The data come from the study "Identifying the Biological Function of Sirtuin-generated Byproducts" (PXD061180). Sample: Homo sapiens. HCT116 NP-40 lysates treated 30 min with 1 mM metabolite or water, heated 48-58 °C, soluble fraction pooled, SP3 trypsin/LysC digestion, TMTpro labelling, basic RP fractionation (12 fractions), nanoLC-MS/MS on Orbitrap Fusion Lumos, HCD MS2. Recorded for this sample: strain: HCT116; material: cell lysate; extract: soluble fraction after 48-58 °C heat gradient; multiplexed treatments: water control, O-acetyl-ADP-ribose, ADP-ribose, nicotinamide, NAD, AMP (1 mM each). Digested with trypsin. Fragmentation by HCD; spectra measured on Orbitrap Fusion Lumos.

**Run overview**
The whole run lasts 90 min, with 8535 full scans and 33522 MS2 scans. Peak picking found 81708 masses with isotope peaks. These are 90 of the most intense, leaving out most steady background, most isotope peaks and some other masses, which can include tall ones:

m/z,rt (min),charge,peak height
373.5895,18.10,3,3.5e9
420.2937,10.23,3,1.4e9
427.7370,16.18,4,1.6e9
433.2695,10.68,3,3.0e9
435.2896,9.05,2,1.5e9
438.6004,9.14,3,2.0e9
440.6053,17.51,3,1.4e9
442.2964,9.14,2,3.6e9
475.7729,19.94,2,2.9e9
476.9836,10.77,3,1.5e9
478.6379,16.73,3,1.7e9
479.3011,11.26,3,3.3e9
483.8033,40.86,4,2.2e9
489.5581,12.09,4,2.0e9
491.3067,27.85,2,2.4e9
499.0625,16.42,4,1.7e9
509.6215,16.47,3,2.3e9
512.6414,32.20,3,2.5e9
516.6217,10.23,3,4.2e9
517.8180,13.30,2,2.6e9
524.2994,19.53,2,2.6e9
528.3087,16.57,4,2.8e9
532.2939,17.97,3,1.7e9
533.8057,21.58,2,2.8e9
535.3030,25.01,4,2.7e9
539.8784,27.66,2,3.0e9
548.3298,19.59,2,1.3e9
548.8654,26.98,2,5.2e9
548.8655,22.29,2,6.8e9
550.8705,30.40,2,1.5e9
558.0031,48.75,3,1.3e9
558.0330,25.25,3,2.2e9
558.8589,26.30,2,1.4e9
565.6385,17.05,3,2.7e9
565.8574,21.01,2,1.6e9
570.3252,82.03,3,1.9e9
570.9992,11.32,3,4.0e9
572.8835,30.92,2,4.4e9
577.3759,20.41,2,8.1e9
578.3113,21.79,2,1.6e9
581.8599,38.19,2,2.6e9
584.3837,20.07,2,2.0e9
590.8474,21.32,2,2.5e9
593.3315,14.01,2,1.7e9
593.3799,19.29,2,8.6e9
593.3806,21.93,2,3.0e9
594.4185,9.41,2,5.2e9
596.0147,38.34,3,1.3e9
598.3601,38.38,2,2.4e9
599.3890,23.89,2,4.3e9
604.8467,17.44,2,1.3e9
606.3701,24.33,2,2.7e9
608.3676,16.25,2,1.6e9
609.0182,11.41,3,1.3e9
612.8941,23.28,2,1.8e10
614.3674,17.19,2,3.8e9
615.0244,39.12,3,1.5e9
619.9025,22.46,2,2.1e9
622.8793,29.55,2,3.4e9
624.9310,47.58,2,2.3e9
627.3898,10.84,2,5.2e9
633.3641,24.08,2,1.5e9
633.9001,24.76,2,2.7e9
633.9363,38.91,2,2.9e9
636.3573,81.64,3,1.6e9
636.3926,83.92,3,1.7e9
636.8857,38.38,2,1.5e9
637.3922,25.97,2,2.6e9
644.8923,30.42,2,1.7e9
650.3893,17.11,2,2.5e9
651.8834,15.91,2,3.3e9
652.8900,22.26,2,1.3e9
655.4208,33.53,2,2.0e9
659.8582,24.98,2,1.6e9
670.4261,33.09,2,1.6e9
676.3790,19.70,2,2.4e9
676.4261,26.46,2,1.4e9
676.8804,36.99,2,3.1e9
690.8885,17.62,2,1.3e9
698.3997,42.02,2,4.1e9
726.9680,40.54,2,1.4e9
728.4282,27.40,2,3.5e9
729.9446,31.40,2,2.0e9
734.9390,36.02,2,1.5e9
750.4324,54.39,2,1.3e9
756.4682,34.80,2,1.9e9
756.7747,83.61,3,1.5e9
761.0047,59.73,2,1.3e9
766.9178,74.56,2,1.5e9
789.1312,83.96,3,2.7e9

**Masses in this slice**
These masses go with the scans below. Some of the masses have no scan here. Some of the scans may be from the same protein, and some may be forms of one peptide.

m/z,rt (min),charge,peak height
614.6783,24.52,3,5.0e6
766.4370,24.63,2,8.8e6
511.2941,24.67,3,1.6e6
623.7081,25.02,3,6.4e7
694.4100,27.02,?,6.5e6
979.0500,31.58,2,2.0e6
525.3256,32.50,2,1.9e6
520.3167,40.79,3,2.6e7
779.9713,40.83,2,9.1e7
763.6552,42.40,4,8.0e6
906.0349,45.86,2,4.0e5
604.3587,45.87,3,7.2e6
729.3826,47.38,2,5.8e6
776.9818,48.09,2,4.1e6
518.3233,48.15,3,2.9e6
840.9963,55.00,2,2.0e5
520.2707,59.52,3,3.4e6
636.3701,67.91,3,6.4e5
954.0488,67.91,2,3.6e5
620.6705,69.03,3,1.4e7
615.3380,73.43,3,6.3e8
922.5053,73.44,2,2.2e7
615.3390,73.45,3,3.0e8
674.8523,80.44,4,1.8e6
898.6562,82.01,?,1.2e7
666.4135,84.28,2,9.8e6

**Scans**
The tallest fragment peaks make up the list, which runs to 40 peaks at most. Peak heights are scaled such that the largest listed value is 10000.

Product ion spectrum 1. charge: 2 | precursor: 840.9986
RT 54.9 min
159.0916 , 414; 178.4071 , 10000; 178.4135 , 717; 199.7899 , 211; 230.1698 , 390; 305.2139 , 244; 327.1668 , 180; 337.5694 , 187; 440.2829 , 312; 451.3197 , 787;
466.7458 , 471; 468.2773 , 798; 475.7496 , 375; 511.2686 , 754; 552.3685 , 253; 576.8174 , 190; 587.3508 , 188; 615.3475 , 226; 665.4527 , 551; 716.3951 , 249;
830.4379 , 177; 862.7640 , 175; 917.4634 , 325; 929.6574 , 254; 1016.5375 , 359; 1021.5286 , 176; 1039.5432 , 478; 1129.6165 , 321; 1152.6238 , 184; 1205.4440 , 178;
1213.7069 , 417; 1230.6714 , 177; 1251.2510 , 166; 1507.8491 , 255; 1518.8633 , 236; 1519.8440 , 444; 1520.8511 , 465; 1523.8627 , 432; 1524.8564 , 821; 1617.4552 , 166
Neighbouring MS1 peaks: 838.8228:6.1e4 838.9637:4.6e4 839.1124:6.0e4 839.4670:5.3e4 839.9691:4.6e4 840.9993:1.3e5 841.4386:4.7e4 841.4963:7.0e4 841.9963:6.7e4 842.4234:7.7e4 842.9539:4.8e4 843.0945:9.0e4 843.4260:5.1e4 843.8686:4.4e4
Best candidate: [TMTpro]-YFTNSVLTK[TMTpro]
Certainty: 99%
From: Nucleosome assembly protein 1-like 4 (NAP1L4, Q99733)
Fragment annotation:
| m/z | ion |
|---|---|
| 305.2139 | intact tag |
| 440.2829 | a1 |
| 451.3197 | y1 |
| 468.2773 | b1 |
| 552.3685 | y2 |
| 587.3508 | a2 |
| 615.3475 | b2 |
| 665.4527 | y3 |
| 716.3951 | b3 |
| 830.4379 | b4 |
| 917.4634 | b5 |
| 1016.5375 | b6 |
| 1129.6165 | b7 |
| 1213.7069 | y8 |
| 1230.6714 | b8 |

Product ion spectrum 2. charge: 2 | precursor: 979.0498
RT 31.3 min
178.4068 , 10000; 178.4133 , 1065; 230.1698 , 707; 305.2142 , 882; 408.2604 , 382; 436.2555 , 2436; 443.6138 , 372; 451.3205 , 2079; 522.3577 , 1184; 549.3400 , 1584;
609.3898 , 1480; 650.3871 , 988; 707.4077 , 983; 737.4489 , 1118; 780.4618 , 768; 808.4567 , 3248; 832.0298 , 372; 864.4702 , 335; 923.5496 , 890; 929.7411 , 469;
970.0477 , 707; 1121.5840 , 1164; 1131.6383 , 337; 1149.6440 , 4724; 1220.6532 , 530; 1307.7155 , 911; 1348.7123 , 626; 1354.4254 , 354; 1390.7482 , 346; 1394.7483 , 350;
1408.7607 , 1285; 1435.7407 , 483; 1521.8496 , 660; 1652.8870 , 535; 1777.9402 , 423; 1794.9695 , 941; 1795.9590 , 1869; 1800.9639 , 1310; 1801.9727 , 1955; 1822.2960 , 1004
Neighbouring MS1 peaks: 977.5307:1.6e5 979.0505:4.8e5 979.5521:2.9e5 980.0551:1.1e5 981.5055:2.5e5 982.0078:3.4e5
Best candidate: [TMTpro]-MLTGTPESVQSAK[TMTpro]
Certainty: 99%
From: Far upstream element-binding protein 1 (FUBP1, Q96AE4)
Fragment annotation:
| m/z | ion |
|---|---|
| 305.2142 | intact tag |
| 408.2604 | a1 |
| 436.2555 | b1 |
| 451.3205 | y1 |
| 522.3577 | y2 |
| 549.3400 | b2 |
| 609.3898 | y3 |
| 650.3871 | b3 |
| 707.4077 | b4 |
| 737.4489 | y4 |
| 780.4618 | a5 |
| 808.4567 | b5 |
| 923.5496 | y6 |
| 970.0477 | precursor-H2O(2+) |
| 1121.5840 | b8 |
| 1131.6383 | y8-H2O |
| 1149.6440 | y8 |
| 1220.6532 | b9 |
| 1307.7155 | y10 |
| 1348.7123 | b10 |
| 1390.7482 | y11-H2O |
| 1408.7607 | y11 |
| 1435.7407 | b11 |
| 1521.8496 | y12 |

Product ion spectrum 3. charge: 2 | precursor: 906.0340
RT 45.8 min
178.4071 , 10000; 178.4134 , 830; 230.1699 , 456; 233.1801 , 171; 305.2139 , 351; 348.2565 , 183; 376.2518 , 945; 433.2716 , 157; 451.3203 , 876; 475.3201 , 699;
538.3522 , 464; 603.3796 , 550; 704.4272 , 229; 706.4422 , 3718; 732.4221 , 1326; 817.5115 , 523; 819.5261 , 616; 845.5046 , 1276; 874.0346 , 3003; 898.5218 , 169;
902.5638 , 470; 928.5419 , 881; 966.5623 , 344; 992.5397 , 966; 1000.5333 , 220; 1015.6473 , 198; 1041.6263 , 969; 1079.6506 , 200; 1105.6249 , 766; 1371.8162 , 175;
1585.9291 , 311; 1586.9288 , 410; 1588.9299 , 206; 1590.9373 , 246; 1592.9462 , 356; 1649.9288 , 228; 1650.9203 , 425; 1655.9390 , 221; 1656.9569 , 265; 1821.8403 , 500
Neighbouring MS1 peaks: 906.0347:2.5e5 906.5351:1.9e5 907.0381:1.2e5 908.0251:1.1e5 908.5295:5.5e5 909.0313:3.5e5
Best candidate: [TMTpro]-AVQEIM[Oxidation]IPASK[TMTpro]
Certainty: 99%
From: Far upstream element-binding protein 1 (FUBP1, Q96AE4)
Fragment annotation:
| m/z | ion |
|---|---|
| 305.2139 | intact tag |
| 348.2565 | a1 |
| 376.2518 | b1 |
| 451.3203 | y1 |
| 475.3201 | b2 |
| 538.3522 | y2 |
| 603.3796 | b3 |
| 704.4272 | a4 |
| 706.4422 | y4 |
| 732.4221 | b4 |
| 817.5115 | a5 |
| 819.5261 | y5 |
| 845.5046 | b5 |
| 874.0346 | precursor-CH4SO(2+) |
| 902.5638 | y6-CH4SO |
| 928.5419 | b6-CH4SO |
| 966.5623 | y6 |
| 992.5397 | b6 |
| 1015.6473 | y7-CH4SO |
| 1041.6263 | b7-CH4SO |
| 1079.6506 | y7 |
| 1105.6249 | b7 |
| 1371.8162 | y10-CH4SO |

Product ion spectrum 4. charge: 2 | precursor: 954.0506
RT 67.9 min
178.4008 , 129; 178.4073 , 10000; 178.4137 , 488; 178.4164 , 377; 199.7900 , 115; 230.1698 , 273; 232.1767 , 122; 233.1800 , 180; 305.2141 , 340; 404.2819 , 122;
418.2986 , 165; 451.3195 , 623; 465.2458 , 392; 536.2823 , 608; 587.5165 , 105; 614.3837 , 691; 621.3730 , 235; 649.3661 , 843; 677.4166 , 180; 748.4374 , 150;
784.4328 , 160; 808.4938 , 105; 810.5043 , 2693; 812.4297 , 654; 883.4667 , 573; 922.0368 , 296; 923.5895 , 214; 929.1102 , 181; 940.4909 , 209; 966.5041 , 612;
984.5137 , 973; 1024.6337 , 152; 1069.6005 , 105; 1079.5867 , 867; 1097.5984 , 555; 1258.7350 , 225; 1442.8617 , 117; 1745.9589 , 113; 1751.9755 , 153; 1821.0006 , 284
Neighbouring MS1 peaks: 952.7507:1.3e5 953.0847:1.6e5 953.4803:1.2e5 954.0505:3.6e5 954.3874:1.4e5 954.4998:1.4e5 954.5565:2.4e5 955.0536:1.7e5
Best candidate: [TMTpro]-C[Carbamidomethyl]AIYATIPVYK[TMTpro]
Certainty: 99%
From: Cleavage and polyadenylation specificity factor subunit 2 (CPSF2, Q9P2I0)
Fragment annotation:
| m/z | ion |
|---|---|
| 305.2141 | intact tag |
| 451.3195 | y1 |
| 465.2458 | b1 |
| 536.2823 | b2 |
| 614.3837 | y2 |
| 621.3730 | a3 |
| 649.3661 | b3 |
| 784.4328 | a4 |
| 810.5043 | y4 |
| 812.4297 | b4 |
| 883.4667 | b5 |
| 923.5895 | y5 |
| 966.5041 | b6-H2O |
| 984.5137 | b6 |
| 1024.6337 | y6 |
| 1069.6005 | a7 |
| 1079.5867 | b7-H2O |
| 1097.5984 | b7 |
| 1258.7350 | y8 |
| 1442.8617 | y10 |

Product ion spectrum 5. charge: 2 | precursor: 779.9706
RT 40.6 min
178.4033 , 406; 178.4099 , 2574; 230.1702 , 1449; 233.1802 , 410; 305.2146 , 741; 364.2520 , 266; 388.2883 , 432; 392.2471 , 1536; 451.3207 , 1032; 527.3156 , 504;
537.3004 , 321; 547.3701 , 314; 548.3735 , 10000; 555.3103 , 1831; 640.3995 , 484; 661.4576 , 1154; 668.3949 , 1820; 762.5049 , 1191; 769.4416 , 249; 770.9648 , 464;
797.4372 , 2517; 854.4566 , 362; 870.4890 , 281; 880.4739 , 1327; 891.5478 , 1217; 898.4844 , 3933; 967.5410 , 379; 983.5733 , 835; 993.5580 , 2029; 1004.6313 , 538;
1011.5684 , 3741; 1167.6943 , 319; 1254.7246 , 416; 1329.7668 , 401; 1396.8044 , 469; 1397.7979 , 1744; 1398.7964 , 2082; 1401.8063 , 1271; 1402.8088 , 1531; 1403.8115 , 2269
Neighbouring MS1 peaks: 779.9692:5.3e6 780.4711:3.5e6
Best candidate: [TMTpro]-SYIETLPK[TMTpro]
Certainty: 99%
From: Nucleosome assembly protein 1-like 4 (NAP1L4, Q99733)
Fragment annotation:
| m/z | ion |
|---|---|
| 305.2146 | intact tag |
| 364.2520 | a1 |
| 392.2471 | b1 |
| 451.3207 | y1 |
| 527.3156 | a2 |
| 537.3004 | b2-H2O |
| 548.3735 | y2 |
| 555.3103 | b2 |
| 640.3995 | a3 |
| 661.4576 | y3 |
| 668.3949 | b3 |
| 762.5049 | y4 |
| 769.4416 | a4 |
| 770.9648 | precursor-H2O(2+) |
| 797.4372 | b4 |
| 870.4890 | a5 |
| 880.4739 | b5-H2O |
| 891.5478 | y5 |
| 898.4844 | b5 |
| 983.5733 | a6 |
| 993.5580 | b6-H2O |
| 1004.6313 | y6 |
| 1011.5684 | b6 |
| 1167.6943 | y7 |

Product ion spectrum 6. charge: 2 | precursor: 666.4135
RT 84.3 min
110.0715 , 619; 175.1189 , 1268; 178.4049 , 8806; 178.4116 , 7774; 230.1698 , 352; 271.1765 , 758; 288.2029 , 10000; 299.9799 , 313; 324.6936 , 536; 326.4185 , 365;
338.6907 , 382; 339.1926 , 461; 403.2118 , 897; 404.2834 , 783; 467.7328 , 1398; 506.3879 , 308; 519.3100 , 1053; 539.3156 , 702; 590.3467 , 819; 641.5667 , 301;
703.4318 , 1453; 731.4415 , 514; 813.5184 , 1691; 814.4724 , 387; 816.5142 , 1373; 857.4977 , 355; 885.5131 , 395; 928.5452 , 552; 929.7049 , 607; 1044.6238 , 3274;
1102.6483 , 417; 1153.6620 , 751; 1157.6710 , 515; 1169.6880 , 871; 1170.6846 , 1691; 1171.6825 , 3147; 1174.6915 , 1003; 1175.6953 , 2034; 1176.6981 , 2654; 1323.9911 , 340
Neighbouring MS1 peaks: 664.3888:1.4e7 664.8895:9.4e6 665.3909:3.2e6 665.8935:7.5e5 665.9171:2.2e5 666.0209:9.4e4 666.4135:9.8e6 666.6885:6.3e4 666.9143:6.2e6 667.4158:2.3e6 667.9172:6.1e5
Best candidate: [TMTpro]-VDALLLDLR
Certainty: 99%
From: Mediator of RNA polymerase II transcription subunit 6 (MED6, O75586)
Fragment annotation:
| m/z | ion |
|---|---|
| 175.1189 | y1 |
| 271.1765 | y2-NH3 |
| 288.2029 | y2 |
| 404.2834 | b1 |
| 519.3100 | b2 |
| 590.3467 | b3 |
| 703.4318 | b4 |
| 813.5184 | y7 |
| 816.5142 | b5 |
| 928.5452 | y8 |
| 1044.6238 | b7 |

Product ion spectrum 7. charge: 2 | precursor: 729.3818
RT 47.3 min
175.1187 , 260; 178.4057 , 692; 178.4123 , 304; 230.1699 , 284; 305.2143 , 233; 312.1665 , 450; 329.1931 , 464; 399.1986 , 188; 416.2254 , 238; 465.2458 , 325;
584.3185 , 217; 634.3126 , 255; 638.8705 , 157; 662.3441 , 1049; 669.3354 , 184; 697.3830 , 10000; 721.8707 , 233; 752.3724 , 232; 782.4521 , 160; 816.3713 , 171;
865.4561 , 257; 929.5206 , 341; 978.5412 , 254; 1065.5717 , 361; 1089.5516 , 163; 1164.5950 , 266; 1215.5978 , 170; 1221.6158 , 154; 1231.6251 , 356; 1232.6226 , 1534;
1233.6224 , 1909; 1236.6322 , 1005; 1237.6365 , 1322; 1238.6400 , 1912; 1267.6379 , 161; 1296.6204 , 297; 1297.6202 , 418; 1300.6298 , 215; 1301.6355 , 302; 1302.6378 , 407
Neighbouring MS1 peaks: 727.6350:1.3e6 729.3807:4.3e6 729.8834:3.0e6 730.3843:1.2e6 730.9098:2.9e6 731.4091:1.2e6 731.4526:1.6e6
Best candidate: [TMTpro]-C[Carbamidomethyl]FGM[Oxidation]LLSPGR
Certainty: 90%
From: Rab GTPase-activating protein 1-like (RABGAP1L, Q5R372)
Fragment annotation:
| m/z | ion |
|---|---|
| 175.1187 | y1 |
| 305.2143 | intact tag |
| 312.1665 | y3-NH3 |
| 329.1931 | y3 |
| 399.1986 | y4-NH3 |
| 416.2254 | y4 |
| 465.2458 | b1 |
| 584.3185 | a2 |
| 669.3354 | b3 |
| 697.3830 | precursor-CH4SO(2+) |
| 752.3724 | b4-CH4SO |
| 782.4521 | y8-CH4SO |
| 816.3713 | b4 |
| 865.4561 | b5-CH4SO |
| 929.5206 | y9-CH4SO |
| 978.5412 | b6-CH4SO |
| 1065.5717 | b7-CH4SO |

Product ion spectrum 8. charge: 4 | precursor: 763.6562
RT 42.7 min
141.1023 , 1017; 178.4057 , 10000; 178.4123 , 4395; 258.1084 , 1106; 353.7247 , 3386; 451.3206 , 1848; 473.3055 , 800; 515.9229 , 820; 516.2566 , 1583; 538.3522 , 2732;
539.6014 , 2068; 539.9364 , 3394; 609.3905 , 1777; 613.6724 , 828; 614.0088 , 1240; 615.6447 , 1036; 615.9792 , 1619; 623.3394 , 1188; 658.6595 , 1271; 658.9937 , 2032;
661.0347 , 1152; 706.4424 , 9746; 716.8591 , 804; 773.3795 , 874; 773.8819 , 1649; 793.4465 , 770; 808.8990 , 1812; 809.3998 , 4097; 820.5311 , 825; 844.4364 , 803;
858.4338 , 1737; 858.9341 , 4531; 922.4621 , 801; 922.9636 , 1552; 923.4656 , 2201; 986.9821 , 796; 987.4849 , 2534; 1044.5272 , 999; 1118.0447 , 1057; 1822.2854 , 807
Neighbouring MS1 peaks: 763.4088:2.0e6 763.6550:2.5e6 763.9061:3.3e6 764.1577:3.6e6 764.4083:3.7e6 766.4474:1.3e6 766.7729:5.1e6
Relative to scan 3, this peptide measures about 1240.54 Da heavier. Shared peaks include scan 3's y1, y2 and y4.
Best candidate: [TMTpro]-PAPGFHHGDGPGNAVQEIM[Oxidation]IPASK[TMTpro]
Certainty: 90%
From: Far upstream element-binding protein 1 (FUBP1, Q96AE4)
Fragment annotation:
| m/z | ion |
|---|---|
| 353.7247 | y4(2+) |
| 451.3206 | y1 |
| 473.3055 | b2 |
| 515.9229 | b13(3+) |
| 538.3522 | y2 |
| 539.6014 | b14(3+) |
| 539.9364 | b14(3+) isotope |
| 609.3905 | y3 |
| 706.4424 | y4 |
| 773.3795 | b13(2+) |
| 808.8990 | b14(2+) |
| 858.4338 | b15(2+) |
| 922.4621 | b16(2+) |
| 922.9636 | b16(2+) isotope |
| 923.4656 | b16(2+) 2nd isotope |
| 986.9821 | b17(2+) |

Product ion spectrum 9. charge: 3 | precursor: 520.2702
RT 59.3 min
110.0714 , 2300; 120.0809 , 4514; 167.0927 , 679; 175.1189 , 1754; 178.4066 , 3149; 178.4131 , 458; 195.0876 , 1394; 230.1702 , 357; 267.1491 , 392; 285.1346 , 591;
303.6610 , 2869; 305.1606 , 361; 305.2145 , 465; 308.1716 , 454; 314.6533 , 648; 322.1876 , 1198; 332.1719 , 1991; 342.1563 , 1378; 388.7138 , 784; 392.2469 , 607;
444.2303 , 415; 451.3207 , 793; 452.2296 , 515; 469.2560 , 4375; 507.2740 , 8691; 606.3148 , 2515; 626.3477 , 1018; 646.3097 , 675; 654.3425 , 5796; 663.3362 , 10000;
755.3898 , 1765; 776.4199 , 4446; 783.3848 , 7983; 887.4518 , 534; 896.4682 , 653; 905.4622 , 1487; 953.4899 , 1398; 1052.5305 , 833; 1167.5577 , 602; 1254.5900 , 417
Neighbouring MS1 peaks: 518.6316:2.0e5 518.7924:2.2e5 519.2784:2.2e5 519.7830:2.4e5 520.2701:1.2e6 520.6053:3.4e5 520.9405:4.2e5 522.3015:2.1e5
Best candidate: [TMTpro]-SDFEIGHFFR
Certainty: 99%
From: Nucleosome assembly protein 1-like 4 (NAP1L4, Q99733)
Fragment annotation:
| m/z | ion |
|---|---|
| 110.0714 | imm(H) |
| 120.0809 | imm(F) |
| 167.0927 | GH-CO internal |
| 175.1189 | y1 |
| 195.0876 | GH internal |
| 285.1346 | HF internal |
| 303.6610 | y4(2+) |
| 305.1606 | y2-NH3 |
| 305.2145 | intact tag |
| 308.1716 | IGH internal |
| 322.1876 | y2 |
| 332.1719 | y5(2+) |
| 342.1563 | GHF internal |
| 388.7138 | y6(2+) |
| 392.2469 | b1 |
| 444.2303 | y7-H2O(2+) |
| 452.2296 | y3-NH3 |
| 469.2560 | y3 |
| 507.2740 | b2 |
| 606.3148 | y4 |
| 626.3477 | a3 |
| 646.3097 | y5-NH3 |
| 654.3425 | b3 |
| 663.3362 | y5 |
| 755.3898 | a4 |
| 776.4199 | y6 |
| 783.3848 | b4 |
| 887.4518 | y7-H2O |
| 896.4682 | b5 |
| 905.4622 | y7 |
| 953.4899 | b6 |
| 1052.5305 | y8 |
| 1167.5577 | y9 |

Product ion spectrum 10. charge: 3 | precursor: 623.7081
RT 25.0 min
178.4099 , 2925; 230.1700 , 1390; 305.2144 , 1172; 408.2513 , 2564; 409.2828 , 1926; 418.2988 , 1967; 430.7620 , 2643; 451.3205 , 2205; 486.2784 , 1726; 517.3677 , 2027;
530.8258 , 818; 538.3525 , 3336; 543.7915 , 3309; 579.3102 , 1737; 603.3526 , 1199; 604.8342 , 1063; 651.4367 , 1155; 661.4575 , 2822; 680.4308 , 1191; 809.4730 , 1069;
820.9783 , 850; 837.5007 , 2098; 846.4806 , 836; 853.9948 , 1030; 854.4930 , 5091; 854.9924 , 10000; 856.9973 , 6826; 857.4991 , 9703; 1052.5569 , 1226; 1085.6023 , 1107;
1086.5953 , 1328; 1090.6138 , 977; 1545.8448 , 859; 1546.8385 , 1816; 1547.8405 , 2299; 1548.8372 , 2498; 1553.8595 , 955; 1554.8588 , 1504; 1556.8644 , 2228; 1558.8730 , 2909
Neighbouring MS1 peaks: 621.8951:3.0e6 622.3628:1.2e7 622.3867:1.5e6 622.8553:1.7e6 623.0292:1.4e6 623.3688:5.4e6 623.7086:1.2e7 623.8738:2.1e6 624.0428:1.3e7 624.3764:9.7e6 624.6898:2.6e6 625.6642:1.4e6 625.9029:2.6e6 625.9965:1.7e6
Best candidate: [TMTpro]-LVYEQDRPLK[TMTpro]
Certainty: 99%
From: Phosphatidylethanolamine-binding protein 1 (PEBP1, P30086)
Fragment annotation:
| m/z | ion |
|---|---|
| 305.2144 | intact tag |
| 409.2828 | y4(2+) |
| 418.2988 | b1 |
| 451.3205 | y1 |
| 517.3677 | b2 |
| 530.8258 | y6(2+) |
| 604.8342 | b7(2+) |
| 661.4575 | y3 |
| 680.4308 | b3 |
| 809.4730 | b4 |
| 1052.5569 | b6 |

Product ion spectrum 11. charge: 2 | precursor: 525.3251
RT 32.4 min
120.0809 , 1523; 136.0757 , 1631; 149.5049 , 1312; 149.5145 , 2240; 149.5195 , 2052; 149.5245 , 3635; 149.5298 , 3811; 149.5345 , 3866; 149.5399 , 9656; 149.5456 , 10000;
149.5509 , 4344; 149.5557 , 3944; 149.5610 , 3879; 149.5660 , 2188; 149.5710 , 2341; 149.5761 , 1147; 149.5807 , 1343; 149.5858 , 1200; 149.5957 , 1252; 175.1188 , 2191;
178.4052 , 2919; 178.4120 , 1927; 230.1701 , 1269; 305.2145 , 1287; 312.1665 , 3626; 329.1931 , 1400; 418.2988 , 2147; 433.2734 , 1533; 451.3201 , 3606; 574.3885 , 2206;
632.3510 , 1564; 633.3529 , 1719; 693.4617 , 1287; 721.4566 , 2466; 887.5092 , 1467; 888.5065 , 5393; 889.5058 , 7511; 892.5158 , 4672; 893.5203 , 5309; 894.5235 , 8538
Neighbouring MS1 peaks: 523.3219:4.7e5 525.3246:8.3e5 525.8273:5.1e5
Best candidate: [TMTpro]-IVGFPGR
Certainty: 45%
Alternative assignments: [TMTpro]-LVGFPGR (45%)
Mass alone cannot separate the I and L versions.
From: Pyruvate dehydrogenase protein X component, mitochondrial (PDHX, O00330) (or a close relative)
Fragment annotation, taking the likeliest candidate:
| m/z | ion |
|---|---|
| 120.0809 | imm(F) |
| 175.1188 | y1 |
| 305.2145 | intact tag |
| 312.1665 | y3-NH3 |
| 329.1931 | y3 |
| 418.2988 | b1 |
| 574.3885 | b3 |
| 632.3510 | y6 |
| 693.4617 | a4 |
| 721.4566 | b4 |

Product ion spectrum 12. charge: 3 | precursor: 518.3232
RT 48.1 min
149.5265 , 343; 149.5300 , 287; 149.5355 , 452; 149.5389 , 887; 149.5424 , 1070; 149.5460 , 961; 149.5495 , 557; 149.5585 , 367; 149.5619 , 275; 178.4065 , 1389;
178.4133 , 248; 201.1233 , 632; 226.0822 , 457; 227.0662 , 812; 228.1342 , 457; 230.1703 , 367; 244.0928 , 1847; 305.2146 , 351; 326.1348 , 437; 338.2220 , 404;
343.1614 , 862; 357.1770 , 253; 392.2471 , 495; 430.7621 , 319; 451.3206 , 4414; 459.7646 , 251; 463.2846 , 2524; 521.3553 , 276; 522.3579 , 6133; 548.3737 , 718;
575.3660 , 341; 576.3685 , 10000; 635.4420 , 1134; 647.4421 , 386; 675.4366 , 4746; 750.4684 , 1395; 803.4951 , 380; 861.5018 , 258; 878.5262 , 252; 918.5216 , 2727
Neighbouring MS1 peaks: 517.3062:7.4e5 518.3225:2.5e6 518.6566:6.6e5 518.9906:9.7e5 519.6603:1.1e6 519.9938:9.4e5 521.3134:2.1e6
Best candidate: [TMTpro]-SALVQDLAK[TMTpro]
Certainty: 99%
From: G2/mitotic-specific cyclin-B1 (CCNB1, P14635)
Fragment annotation:
| m/z | ion |
|---|---|
| 228.1342 | VQ internal |
| 244.0928 | QD internal |
| 305.2146 | intact tag |
| 343.1614 | VQD internal |
| 357.1770 | QDL internal |
| 392.2471 | b1 |
| 430.7621 | y5-H2O(2+) |
| 451.3206 | y1 |
| 463.2846 | b2 |
| 522.3579 | y2 |
| 548.3737 | a3 |
| 576.3685 | b3 |
| 635.4420 | y3 |
| 647.4421 | a4 |
| 675.4366 | b4 |
| 750.4684 | y4 |
| 803.4951 | b5 |
| 861.5018 | y5-NH3 |
| 878.5262 | y5 |
| 918.5216 | b6 |

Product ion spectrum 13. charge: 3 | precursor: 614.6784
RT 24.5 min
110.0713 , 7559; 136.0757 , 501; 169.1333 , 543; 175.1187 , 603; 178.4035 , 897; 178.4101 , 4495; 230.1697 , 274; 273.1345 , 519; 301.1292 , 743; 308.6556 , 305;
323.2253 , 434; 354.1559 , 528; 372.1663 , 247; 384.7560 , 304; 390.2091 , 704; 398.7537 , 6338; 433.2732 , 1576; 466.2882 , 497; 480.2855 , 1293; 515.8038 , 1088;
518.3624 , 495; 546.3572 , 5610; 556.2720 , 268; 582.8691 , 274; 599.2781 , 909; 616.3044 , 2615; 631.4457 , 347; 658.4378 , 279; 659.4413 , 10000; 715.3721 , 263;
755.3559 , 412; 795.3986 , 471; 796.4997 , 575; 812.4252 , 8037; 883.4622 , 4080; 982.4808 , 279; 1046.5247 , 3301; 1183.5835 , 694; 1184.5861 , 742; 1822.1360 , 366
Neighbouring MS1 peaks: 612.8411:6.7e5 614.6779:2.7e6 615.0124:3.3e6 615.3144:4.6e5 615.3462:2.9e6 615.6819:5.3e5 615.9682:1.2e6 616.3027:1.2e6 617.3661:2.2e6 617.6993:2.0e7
Best candidate: [TMTpro]-GAIIHYAPVPETNR
Certainty: 99%
From: Xaa-Pro aminopeptidase 1 (XPNPEP1, Q9NQW7)
Fragment annotation:
| m/z | ion |
|---|---|
| 110.0713 | imm(H) |
| 136.0757 | imm(Y) |
| 175.1187 | y1 |
| 273.1345 | HY-CO internal |
| 301.1292 | HY internal |
| 308.6556 | y5(2+) |
| 372.1663 | HYA internal |
| 390.2091 | y3 |
| 398.7537 | b5(2+) |
| 433.2732 | b2 |
| 480.2855 | b6(2+) |
| 515.8038 | b7(2+) |
| 518.3624 | a3 |
| 546.3572 | b3 |
| 599.2781 | y5-NH3 |
| 616.3044 | y5 |
| 631.4457 | a4 |
| 659.4413 | b4 |
| 715.3721 | y6 |
| 795.3986 | y7-NH3 |
| 796.4997 | b5 |
| 812.4252 | y7 |
| 883.4622 | y8 |
| 1046.5247 | y9 |
| 1183.5835 | y10 |
| 1184.5861 | y10 isotope |

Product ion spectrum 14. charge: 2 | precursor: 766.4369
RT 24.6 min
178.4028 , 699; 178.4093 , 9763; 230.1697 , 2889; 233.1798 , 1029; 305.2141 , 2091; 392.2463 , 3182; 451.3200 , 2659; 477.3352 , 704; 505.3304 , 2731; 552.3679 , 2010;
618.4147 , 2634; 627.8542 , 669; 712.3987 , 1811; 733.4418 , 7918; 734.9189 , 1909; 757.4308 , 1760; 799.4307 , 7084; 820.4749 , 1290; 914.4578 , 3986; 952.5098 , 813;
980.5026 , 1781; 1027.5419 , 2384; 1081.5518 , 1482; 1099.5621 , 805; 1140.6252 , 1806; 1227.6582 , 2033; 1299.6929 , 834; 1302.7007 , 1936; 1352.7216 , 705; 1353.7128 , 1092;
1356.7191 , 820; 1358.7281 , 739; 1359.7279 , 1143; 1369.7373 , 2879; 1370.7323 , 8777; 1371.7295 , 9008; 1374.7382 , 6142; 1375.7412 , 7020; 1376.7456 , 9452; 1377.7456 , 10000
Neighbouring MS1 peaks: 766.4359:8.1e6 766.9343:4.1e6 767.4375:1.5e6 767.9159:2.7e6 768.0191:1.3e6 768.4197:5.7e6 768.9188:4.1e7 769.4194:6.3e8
Best candidate: [TMTpro]-SLLDSC[Carbamidomethyl]TK[TMTpro]
Certainty: 99%
From: T-complex protein 1 subunit delta (CCT4, P50991)
Fragment annotation:
| m/z | ion |
|---|---|
| 305.2141 | intact tag |
| 392.2463 | b1 |
| 451.3200 | y1 |
| 477.3352 | a2 |
| 505.3304 | b2 |
| 552.3679 | y2 |
| 618.4147 | b3 |
| 712.3987 | y3 |
| 733.4418 | b4 |
| 757.4308 | precursor-H2O(2+) |
| 799.4307 | y4 |
| 820.4749 | b5 |
| 914.4578 | y5 |
| 952.5098 | a6 |
| 980.5026 | b6 |
| 1027.5419 | y6 |
| 1081.5518 | b7 |
| 1140.6252 | y7 |

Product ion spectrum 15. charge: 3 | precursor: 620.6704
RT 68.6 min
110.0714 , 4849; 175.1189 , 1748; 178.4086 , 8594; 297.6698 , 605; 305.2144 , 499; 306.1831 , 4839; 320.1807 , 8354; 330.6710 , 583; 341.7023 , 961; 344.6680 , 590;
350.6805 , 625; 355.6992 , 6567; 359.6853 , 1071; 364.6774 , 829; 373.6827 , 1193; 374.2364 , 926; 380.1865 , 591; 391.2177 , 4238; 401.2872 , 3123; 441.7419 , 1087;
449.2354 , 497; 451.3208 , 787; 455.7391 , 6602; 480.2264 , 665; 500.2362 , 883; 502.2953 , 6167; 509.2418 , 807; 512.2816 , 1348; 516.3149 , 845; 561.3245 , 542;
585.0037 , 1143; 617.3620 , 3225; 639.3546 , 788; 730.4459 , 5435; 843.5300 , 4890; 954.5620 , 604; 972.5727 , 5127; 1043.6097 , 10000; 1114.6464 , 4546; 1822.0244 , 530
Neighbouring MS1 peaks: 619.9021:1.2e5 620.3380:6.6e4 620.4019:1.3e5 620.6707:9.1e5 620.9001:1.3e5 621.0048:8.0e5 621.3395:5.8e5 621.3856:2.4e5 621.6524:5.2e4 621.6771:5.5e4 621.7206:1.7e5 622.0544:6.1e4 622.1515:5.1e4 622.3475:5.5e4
Best candidate: [TMTpro]-C[Carbamidomethyl]QH[Oxidation]AAEIITDLLR
Certainty: 75%
From: Far upstream element-binding protein 1 (FUBP1, Q96AE4), if the peptide is right
Fragment annotation:
| m/z | ion |
|---|---|
| 110.0714 | imm(H) |
| 175.1189 | y1 |
| 305.2144 | intact tag |
| 364.6774 | b3-H2O(2+) |
| 373.6827 | b3(2+) |
| 401.2872 | y3 |
| 500.2362 | b6-H2O(2+) |
| 509.2418 | b6(2+) |
| 516.3149 | y4 |
| 617.3620 | y5 |
| 730.4459 | y6 |
| 843.5300 | y7 |
| 954.5620 | y8-H2O |
| 972.5727 | y8 |
| 1043.6097 | y9 |
| 1114.6464 | y10 |

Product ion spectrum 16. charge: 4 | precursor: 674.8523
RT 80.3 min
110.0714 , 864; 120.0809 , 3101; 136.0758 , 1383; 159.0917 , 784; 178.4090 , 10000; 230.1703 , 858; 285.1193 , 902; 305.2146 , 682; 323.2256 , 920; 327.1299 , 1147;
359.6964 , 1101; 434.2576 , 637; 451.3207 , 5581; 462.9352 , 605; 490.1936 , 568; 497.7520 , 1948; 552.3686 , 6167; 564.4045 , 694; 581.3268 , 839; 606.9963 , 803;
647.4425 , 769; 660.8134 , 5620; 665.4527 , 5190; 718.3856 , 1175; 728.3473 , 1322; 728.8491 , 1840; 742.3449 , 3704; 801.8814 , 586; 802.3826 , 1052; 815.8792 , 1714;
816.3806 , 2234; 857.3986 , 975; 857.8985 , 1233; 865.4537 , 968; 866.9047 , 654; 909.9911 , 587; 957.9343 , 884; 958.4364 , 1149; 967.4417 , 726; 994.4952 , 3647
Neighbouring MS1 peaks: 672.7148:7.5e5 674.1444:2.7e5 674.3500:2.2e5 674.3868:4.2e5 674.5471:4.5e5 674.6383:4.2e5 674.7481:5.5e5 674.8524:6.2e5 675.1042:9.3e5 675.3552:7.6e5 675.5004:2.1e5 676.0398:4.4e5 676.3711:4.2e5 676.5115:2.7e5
Against scan 1, the neutral mass is about 1015.40 Da heavier. Shared peaks include scan 1's y1, y2 and y3.
Best candidate: [TMTpro]-EFHFEPNDYFTNSVLTK[TMTpro]
Certainty: 99%
From: Nucleosome assembly protein 1-like 4 (NAP1L4, Q99733)
Fragment annotation:
| m/z | ion |
|---|---|
| 110.0714 | imm(H) |
| 120.0809 | imm(F) |
| 136.0758 | imm(Y) |
| 305.2146 | intact tag |
| 327.1299 | PND internal |
| 359.6964 | b3(2+) |
| 434.2576 | b1 |
| 451.3207 | y1 |
| 490.1936 | PNDY internal |
| 497.7520 | b5(2+) |
| 552.3686 | y2 |
| 581.3268 | b2 |
| 647.4425 | y3-H2O |
| 660.8134 | b8(2+) |
| 665.4527 | y3 |
| 718.3856 | b3 |
| 742.3449 | b9(2+) |
| 815.8792 | b10(2+) |
| 816.3806 | b10(2+) isotope |
| 857.3986 | b11-H2O(2+) |
| 857.8985 | b11-NH3(2+) |
| 865.4537 | b4 |
| 957.9343 | b13-H2O(2+) |
| 958.4364 | b13-NH3(2+) |
| 994.4952 | b5 |

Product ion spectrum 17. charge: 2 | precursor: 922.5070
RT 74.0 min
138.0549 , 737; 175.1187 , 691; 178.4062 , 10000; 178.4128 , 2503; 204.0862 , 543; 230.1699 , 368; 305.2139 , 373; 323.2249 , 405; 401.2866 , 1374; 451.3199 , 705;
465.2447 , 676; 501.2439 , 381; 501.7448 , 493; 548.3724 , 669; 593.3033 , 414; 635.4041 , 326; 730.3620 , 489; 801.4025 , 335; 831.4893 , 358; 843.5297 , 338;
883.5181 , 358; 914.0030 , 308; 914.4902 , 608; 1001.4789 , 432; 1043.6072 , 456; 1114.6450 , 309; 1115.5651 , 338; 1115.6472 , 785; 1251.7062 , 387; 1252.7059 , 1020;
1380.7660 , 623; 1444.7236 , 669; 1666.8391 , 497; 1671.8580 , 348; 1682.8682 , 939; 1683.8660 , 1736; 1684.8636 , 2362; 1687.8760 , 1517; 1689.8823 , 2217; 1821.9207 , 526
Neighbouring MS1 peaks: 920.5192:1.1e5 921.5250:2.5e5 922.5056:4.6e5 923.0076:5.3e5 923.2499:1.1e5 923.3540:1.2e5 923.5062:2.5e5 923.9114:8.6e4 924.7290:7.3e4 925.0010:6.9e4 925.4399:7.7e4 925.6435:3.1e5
Best candidate: [TMTpro]-C[Carbamidomethyl]QHAAEIITDLLR
Certainty: 99%
From: Far upstream element-binding protein 1 (FUBP1, Q96AE4)
Fragment annotation:
| m/z | ion |
|---|---|
| 175.1187 | y1 |
| 305.2139 | intact tag |
| 401.2866 | y3 |
| 465.2447 | b1 |
| 501.2439 | b6(2+) |
| 593.3033 | b2 |
| 730.3620 | b3 |
| 801.4025 | b4 |
| 843.5297 | y7 |
| 1001.4789 | b6 |
| 1043.6072 | y9 |
| 1114.6450 | y10 |
| 1251.7062 | y11 |

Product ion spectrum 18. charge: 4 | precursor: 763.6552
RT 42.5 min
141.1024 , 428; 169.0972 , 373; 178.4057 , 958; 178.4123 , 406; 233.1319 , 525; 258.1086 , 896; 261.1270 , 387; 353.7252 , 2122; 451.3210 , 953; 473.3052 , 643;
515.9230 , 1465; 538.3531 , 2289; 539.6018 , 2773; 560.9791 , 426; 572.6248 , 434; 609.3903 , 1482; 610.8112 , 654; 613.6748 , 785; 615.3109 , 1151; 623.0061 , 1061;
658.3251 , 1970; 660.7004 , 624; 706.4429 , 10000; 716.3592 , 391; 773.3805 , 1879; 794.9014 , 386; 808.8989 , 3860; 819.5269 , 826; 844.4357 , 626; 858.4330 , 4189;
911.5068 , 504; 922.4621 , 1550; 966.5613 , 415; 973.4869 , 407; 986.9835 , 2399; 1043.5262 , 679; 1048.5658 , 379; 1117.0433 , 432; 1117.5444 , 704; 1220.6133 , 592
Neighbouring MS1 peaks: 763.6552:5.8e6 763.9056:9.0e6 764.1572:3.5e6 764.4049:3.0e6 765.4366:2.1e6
Same precursor as scan 8 and at about the same time. Shared peaks include that scan's b15(2+), b16(2+), b17(2+), y1, y2, y3, y4 and y4(2+).
Best candidate: [TMTpro]-PAPGFHHGDGPGNAVQEIM[Oxidation]IPASK[TMTpro]
Certainty: 99%
From: Far upstream element-binding protein 1 (FUBP1, Q96AE4)
Fragment annotation:
| m/z | ion |
|---|---|
| 141.1024 | AP-CO internal |
| 169.0972 | AP internal |
| 233.1319 | IM[Oxidation]-CO internal |
| 258.1086 | QE internal |
| 261.1270 | IM[Oxidation] internal |
| 353.7252 | y4(2+) |
| 451.3210 | y1 |
| 473.3052 | b2 |
| 515.9230 | b13(3+) |
| 538.3531 | y2 |
| 539.6018 | b14(3+) |
| 572.6248 | b15(3+) |
| 609.3903 | y3 |
| 610.8112 | b9(2+) |
| 615.3109 | b16(3+) |
| 658.3251 | b17(3+) |
| 706.4429 | y4 |
| 716.3592 | b12(2+) |
| 773.3805 | b13(2+) |
| 808.8989 | b14(2+) |
| 819.5269 | y5 |
| 858.4330 | b15(2+) |
| 911.5068 | b6 |
| 922.4621 | b16(2+) |
| 966.5613 | y6 |
| 986.9835 | b17(2+) |
| 1043.5262 | b18(2+) |
| 1048.5658 | b7 |
| 1117.0433 | b19(2+) |
| 1117.5444 | b19(2+) isotope |
| 1220.6133 | b9 |

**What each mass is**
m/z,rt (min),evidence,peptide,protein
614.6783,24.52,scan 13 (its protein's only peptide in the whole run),[TMTpro]-GAIIHYAPVPETNR,XPNPEP1 (rests on one peptide)
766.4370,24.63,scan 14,[TMTpro]-SLLDSC[Carbamidomethyl]TK[TMTpro],CCT4
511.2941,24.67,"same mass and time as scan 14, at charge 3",[TMTpro]-SLLDSC[Carbamidomethyl]TK[TMTpro],CCT4
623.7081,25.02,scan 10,[TMTpro]-LVYEQDRPLK[TMTpro],PEBP1
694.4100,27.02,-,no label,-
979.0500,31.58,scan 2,[TMTpro]-MLTGTPESVQSAK[TMTpro],FUBP1
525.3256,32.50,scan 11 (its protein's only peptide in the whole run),[TMTpro]-IVGFPGR (I or L uncertain),PDHX (or a close relative) (rests on one peptide)
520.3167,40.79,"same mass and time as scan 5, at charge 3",[TMTpro]-SYIETLPK[TMTpro],NAP1L4
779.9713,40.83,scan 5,[TMTpro]-SYIETLPK[TMTpro],NAP1L4
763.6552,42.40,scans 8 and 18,[TMTpro]-PAPGFHHGDGPGNAVQEIM[Oxidation]IPASK[TMTpro],FUBP1
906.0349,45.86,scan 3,[TMTpro]-AVQEIM[Oxidation]IPASK[TMTpro],FUBP1
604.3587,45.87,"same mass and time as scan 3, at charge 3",[TMTpro]-AVQEIM[Oxidation]IPASK[TMTpro],FUBP1
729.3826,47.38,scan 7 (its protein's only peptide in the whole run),[TMTpro]-C[Carbamidomethyl]FGM[Oxidation]LLSPGR,RABGAP1L (rests on one peptide)
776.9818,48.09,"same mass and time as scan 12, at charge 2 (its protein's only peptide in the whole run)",[TMTpro]-SALVQDLAK[TMTpro],CCNB1 (rests on one peptide)
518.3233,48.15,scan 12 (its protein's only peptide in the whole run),[TMTpro]-SALVQDLAK[TMTpro],CCNB1 (rests on one peptide)
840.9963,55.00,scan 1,[TMTpro]-YFTNSVLTK[TMTpro],NAP1L4
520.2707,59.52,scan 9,[TMTpro]-SDFEIGHFFR,NAP1L4
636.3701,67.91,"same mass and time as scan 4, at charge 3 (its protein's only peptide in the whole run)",[TMTpro]-C[Carbamidomethyl]AIYATIPVYK[TMTpro],CPSF2 (rests on one peptide)
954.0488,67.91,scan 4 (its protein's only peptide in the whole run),[TMTpro]-C[Carbamidomethyl]AIYATIPVYK[TMTpro],CPSF2 (rests on one peptide)
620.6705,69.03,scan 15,[TMTpro]-C[Carbamidomethyl]QH[Oxidation]AAEIITDLLR (uncertain),"FUBP1, if the peptide is right"
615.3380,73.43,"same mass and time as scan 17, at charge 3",[TMTpro]-C[Carbamidomethyl]QHAAEIITDLLR,FUBP1
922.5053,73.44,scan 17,[TMTpro]-C[Carbamidomethyl]QHAAEIITDLLR,FUBP1
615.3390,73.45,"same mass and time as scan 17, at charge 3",[TMTpro]-C[Carbamidomethyl]QHAAEIITDLLR,FUBP1
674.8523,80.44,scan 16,[TMTpro]-EFHFEPNDYFTNSVLTK[TMTpro],NAP1L4
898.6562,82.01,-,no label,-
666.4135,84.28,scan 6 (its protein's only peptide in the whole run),[TMTpro]-VDALLLDLR,MED6 (rests on one peptide)

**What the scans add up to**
- Scans 1, 5, 9 and 16: 4 peptides of Nucleosome assembly protein 1-like 4 (NAP1L4, Q99733). These scans cover residues 54-61, 207-223 and 315-324 of its 375 residues.
- Scans 2, 3, 8, 17 and 18: 4 peptides of Far upstream element-binding protein 1 (FUBP1, Q96AE4). These scans cover residues 149-161, 173-196 and 332-344 of its 644 residues. Scan 15 may belong here too.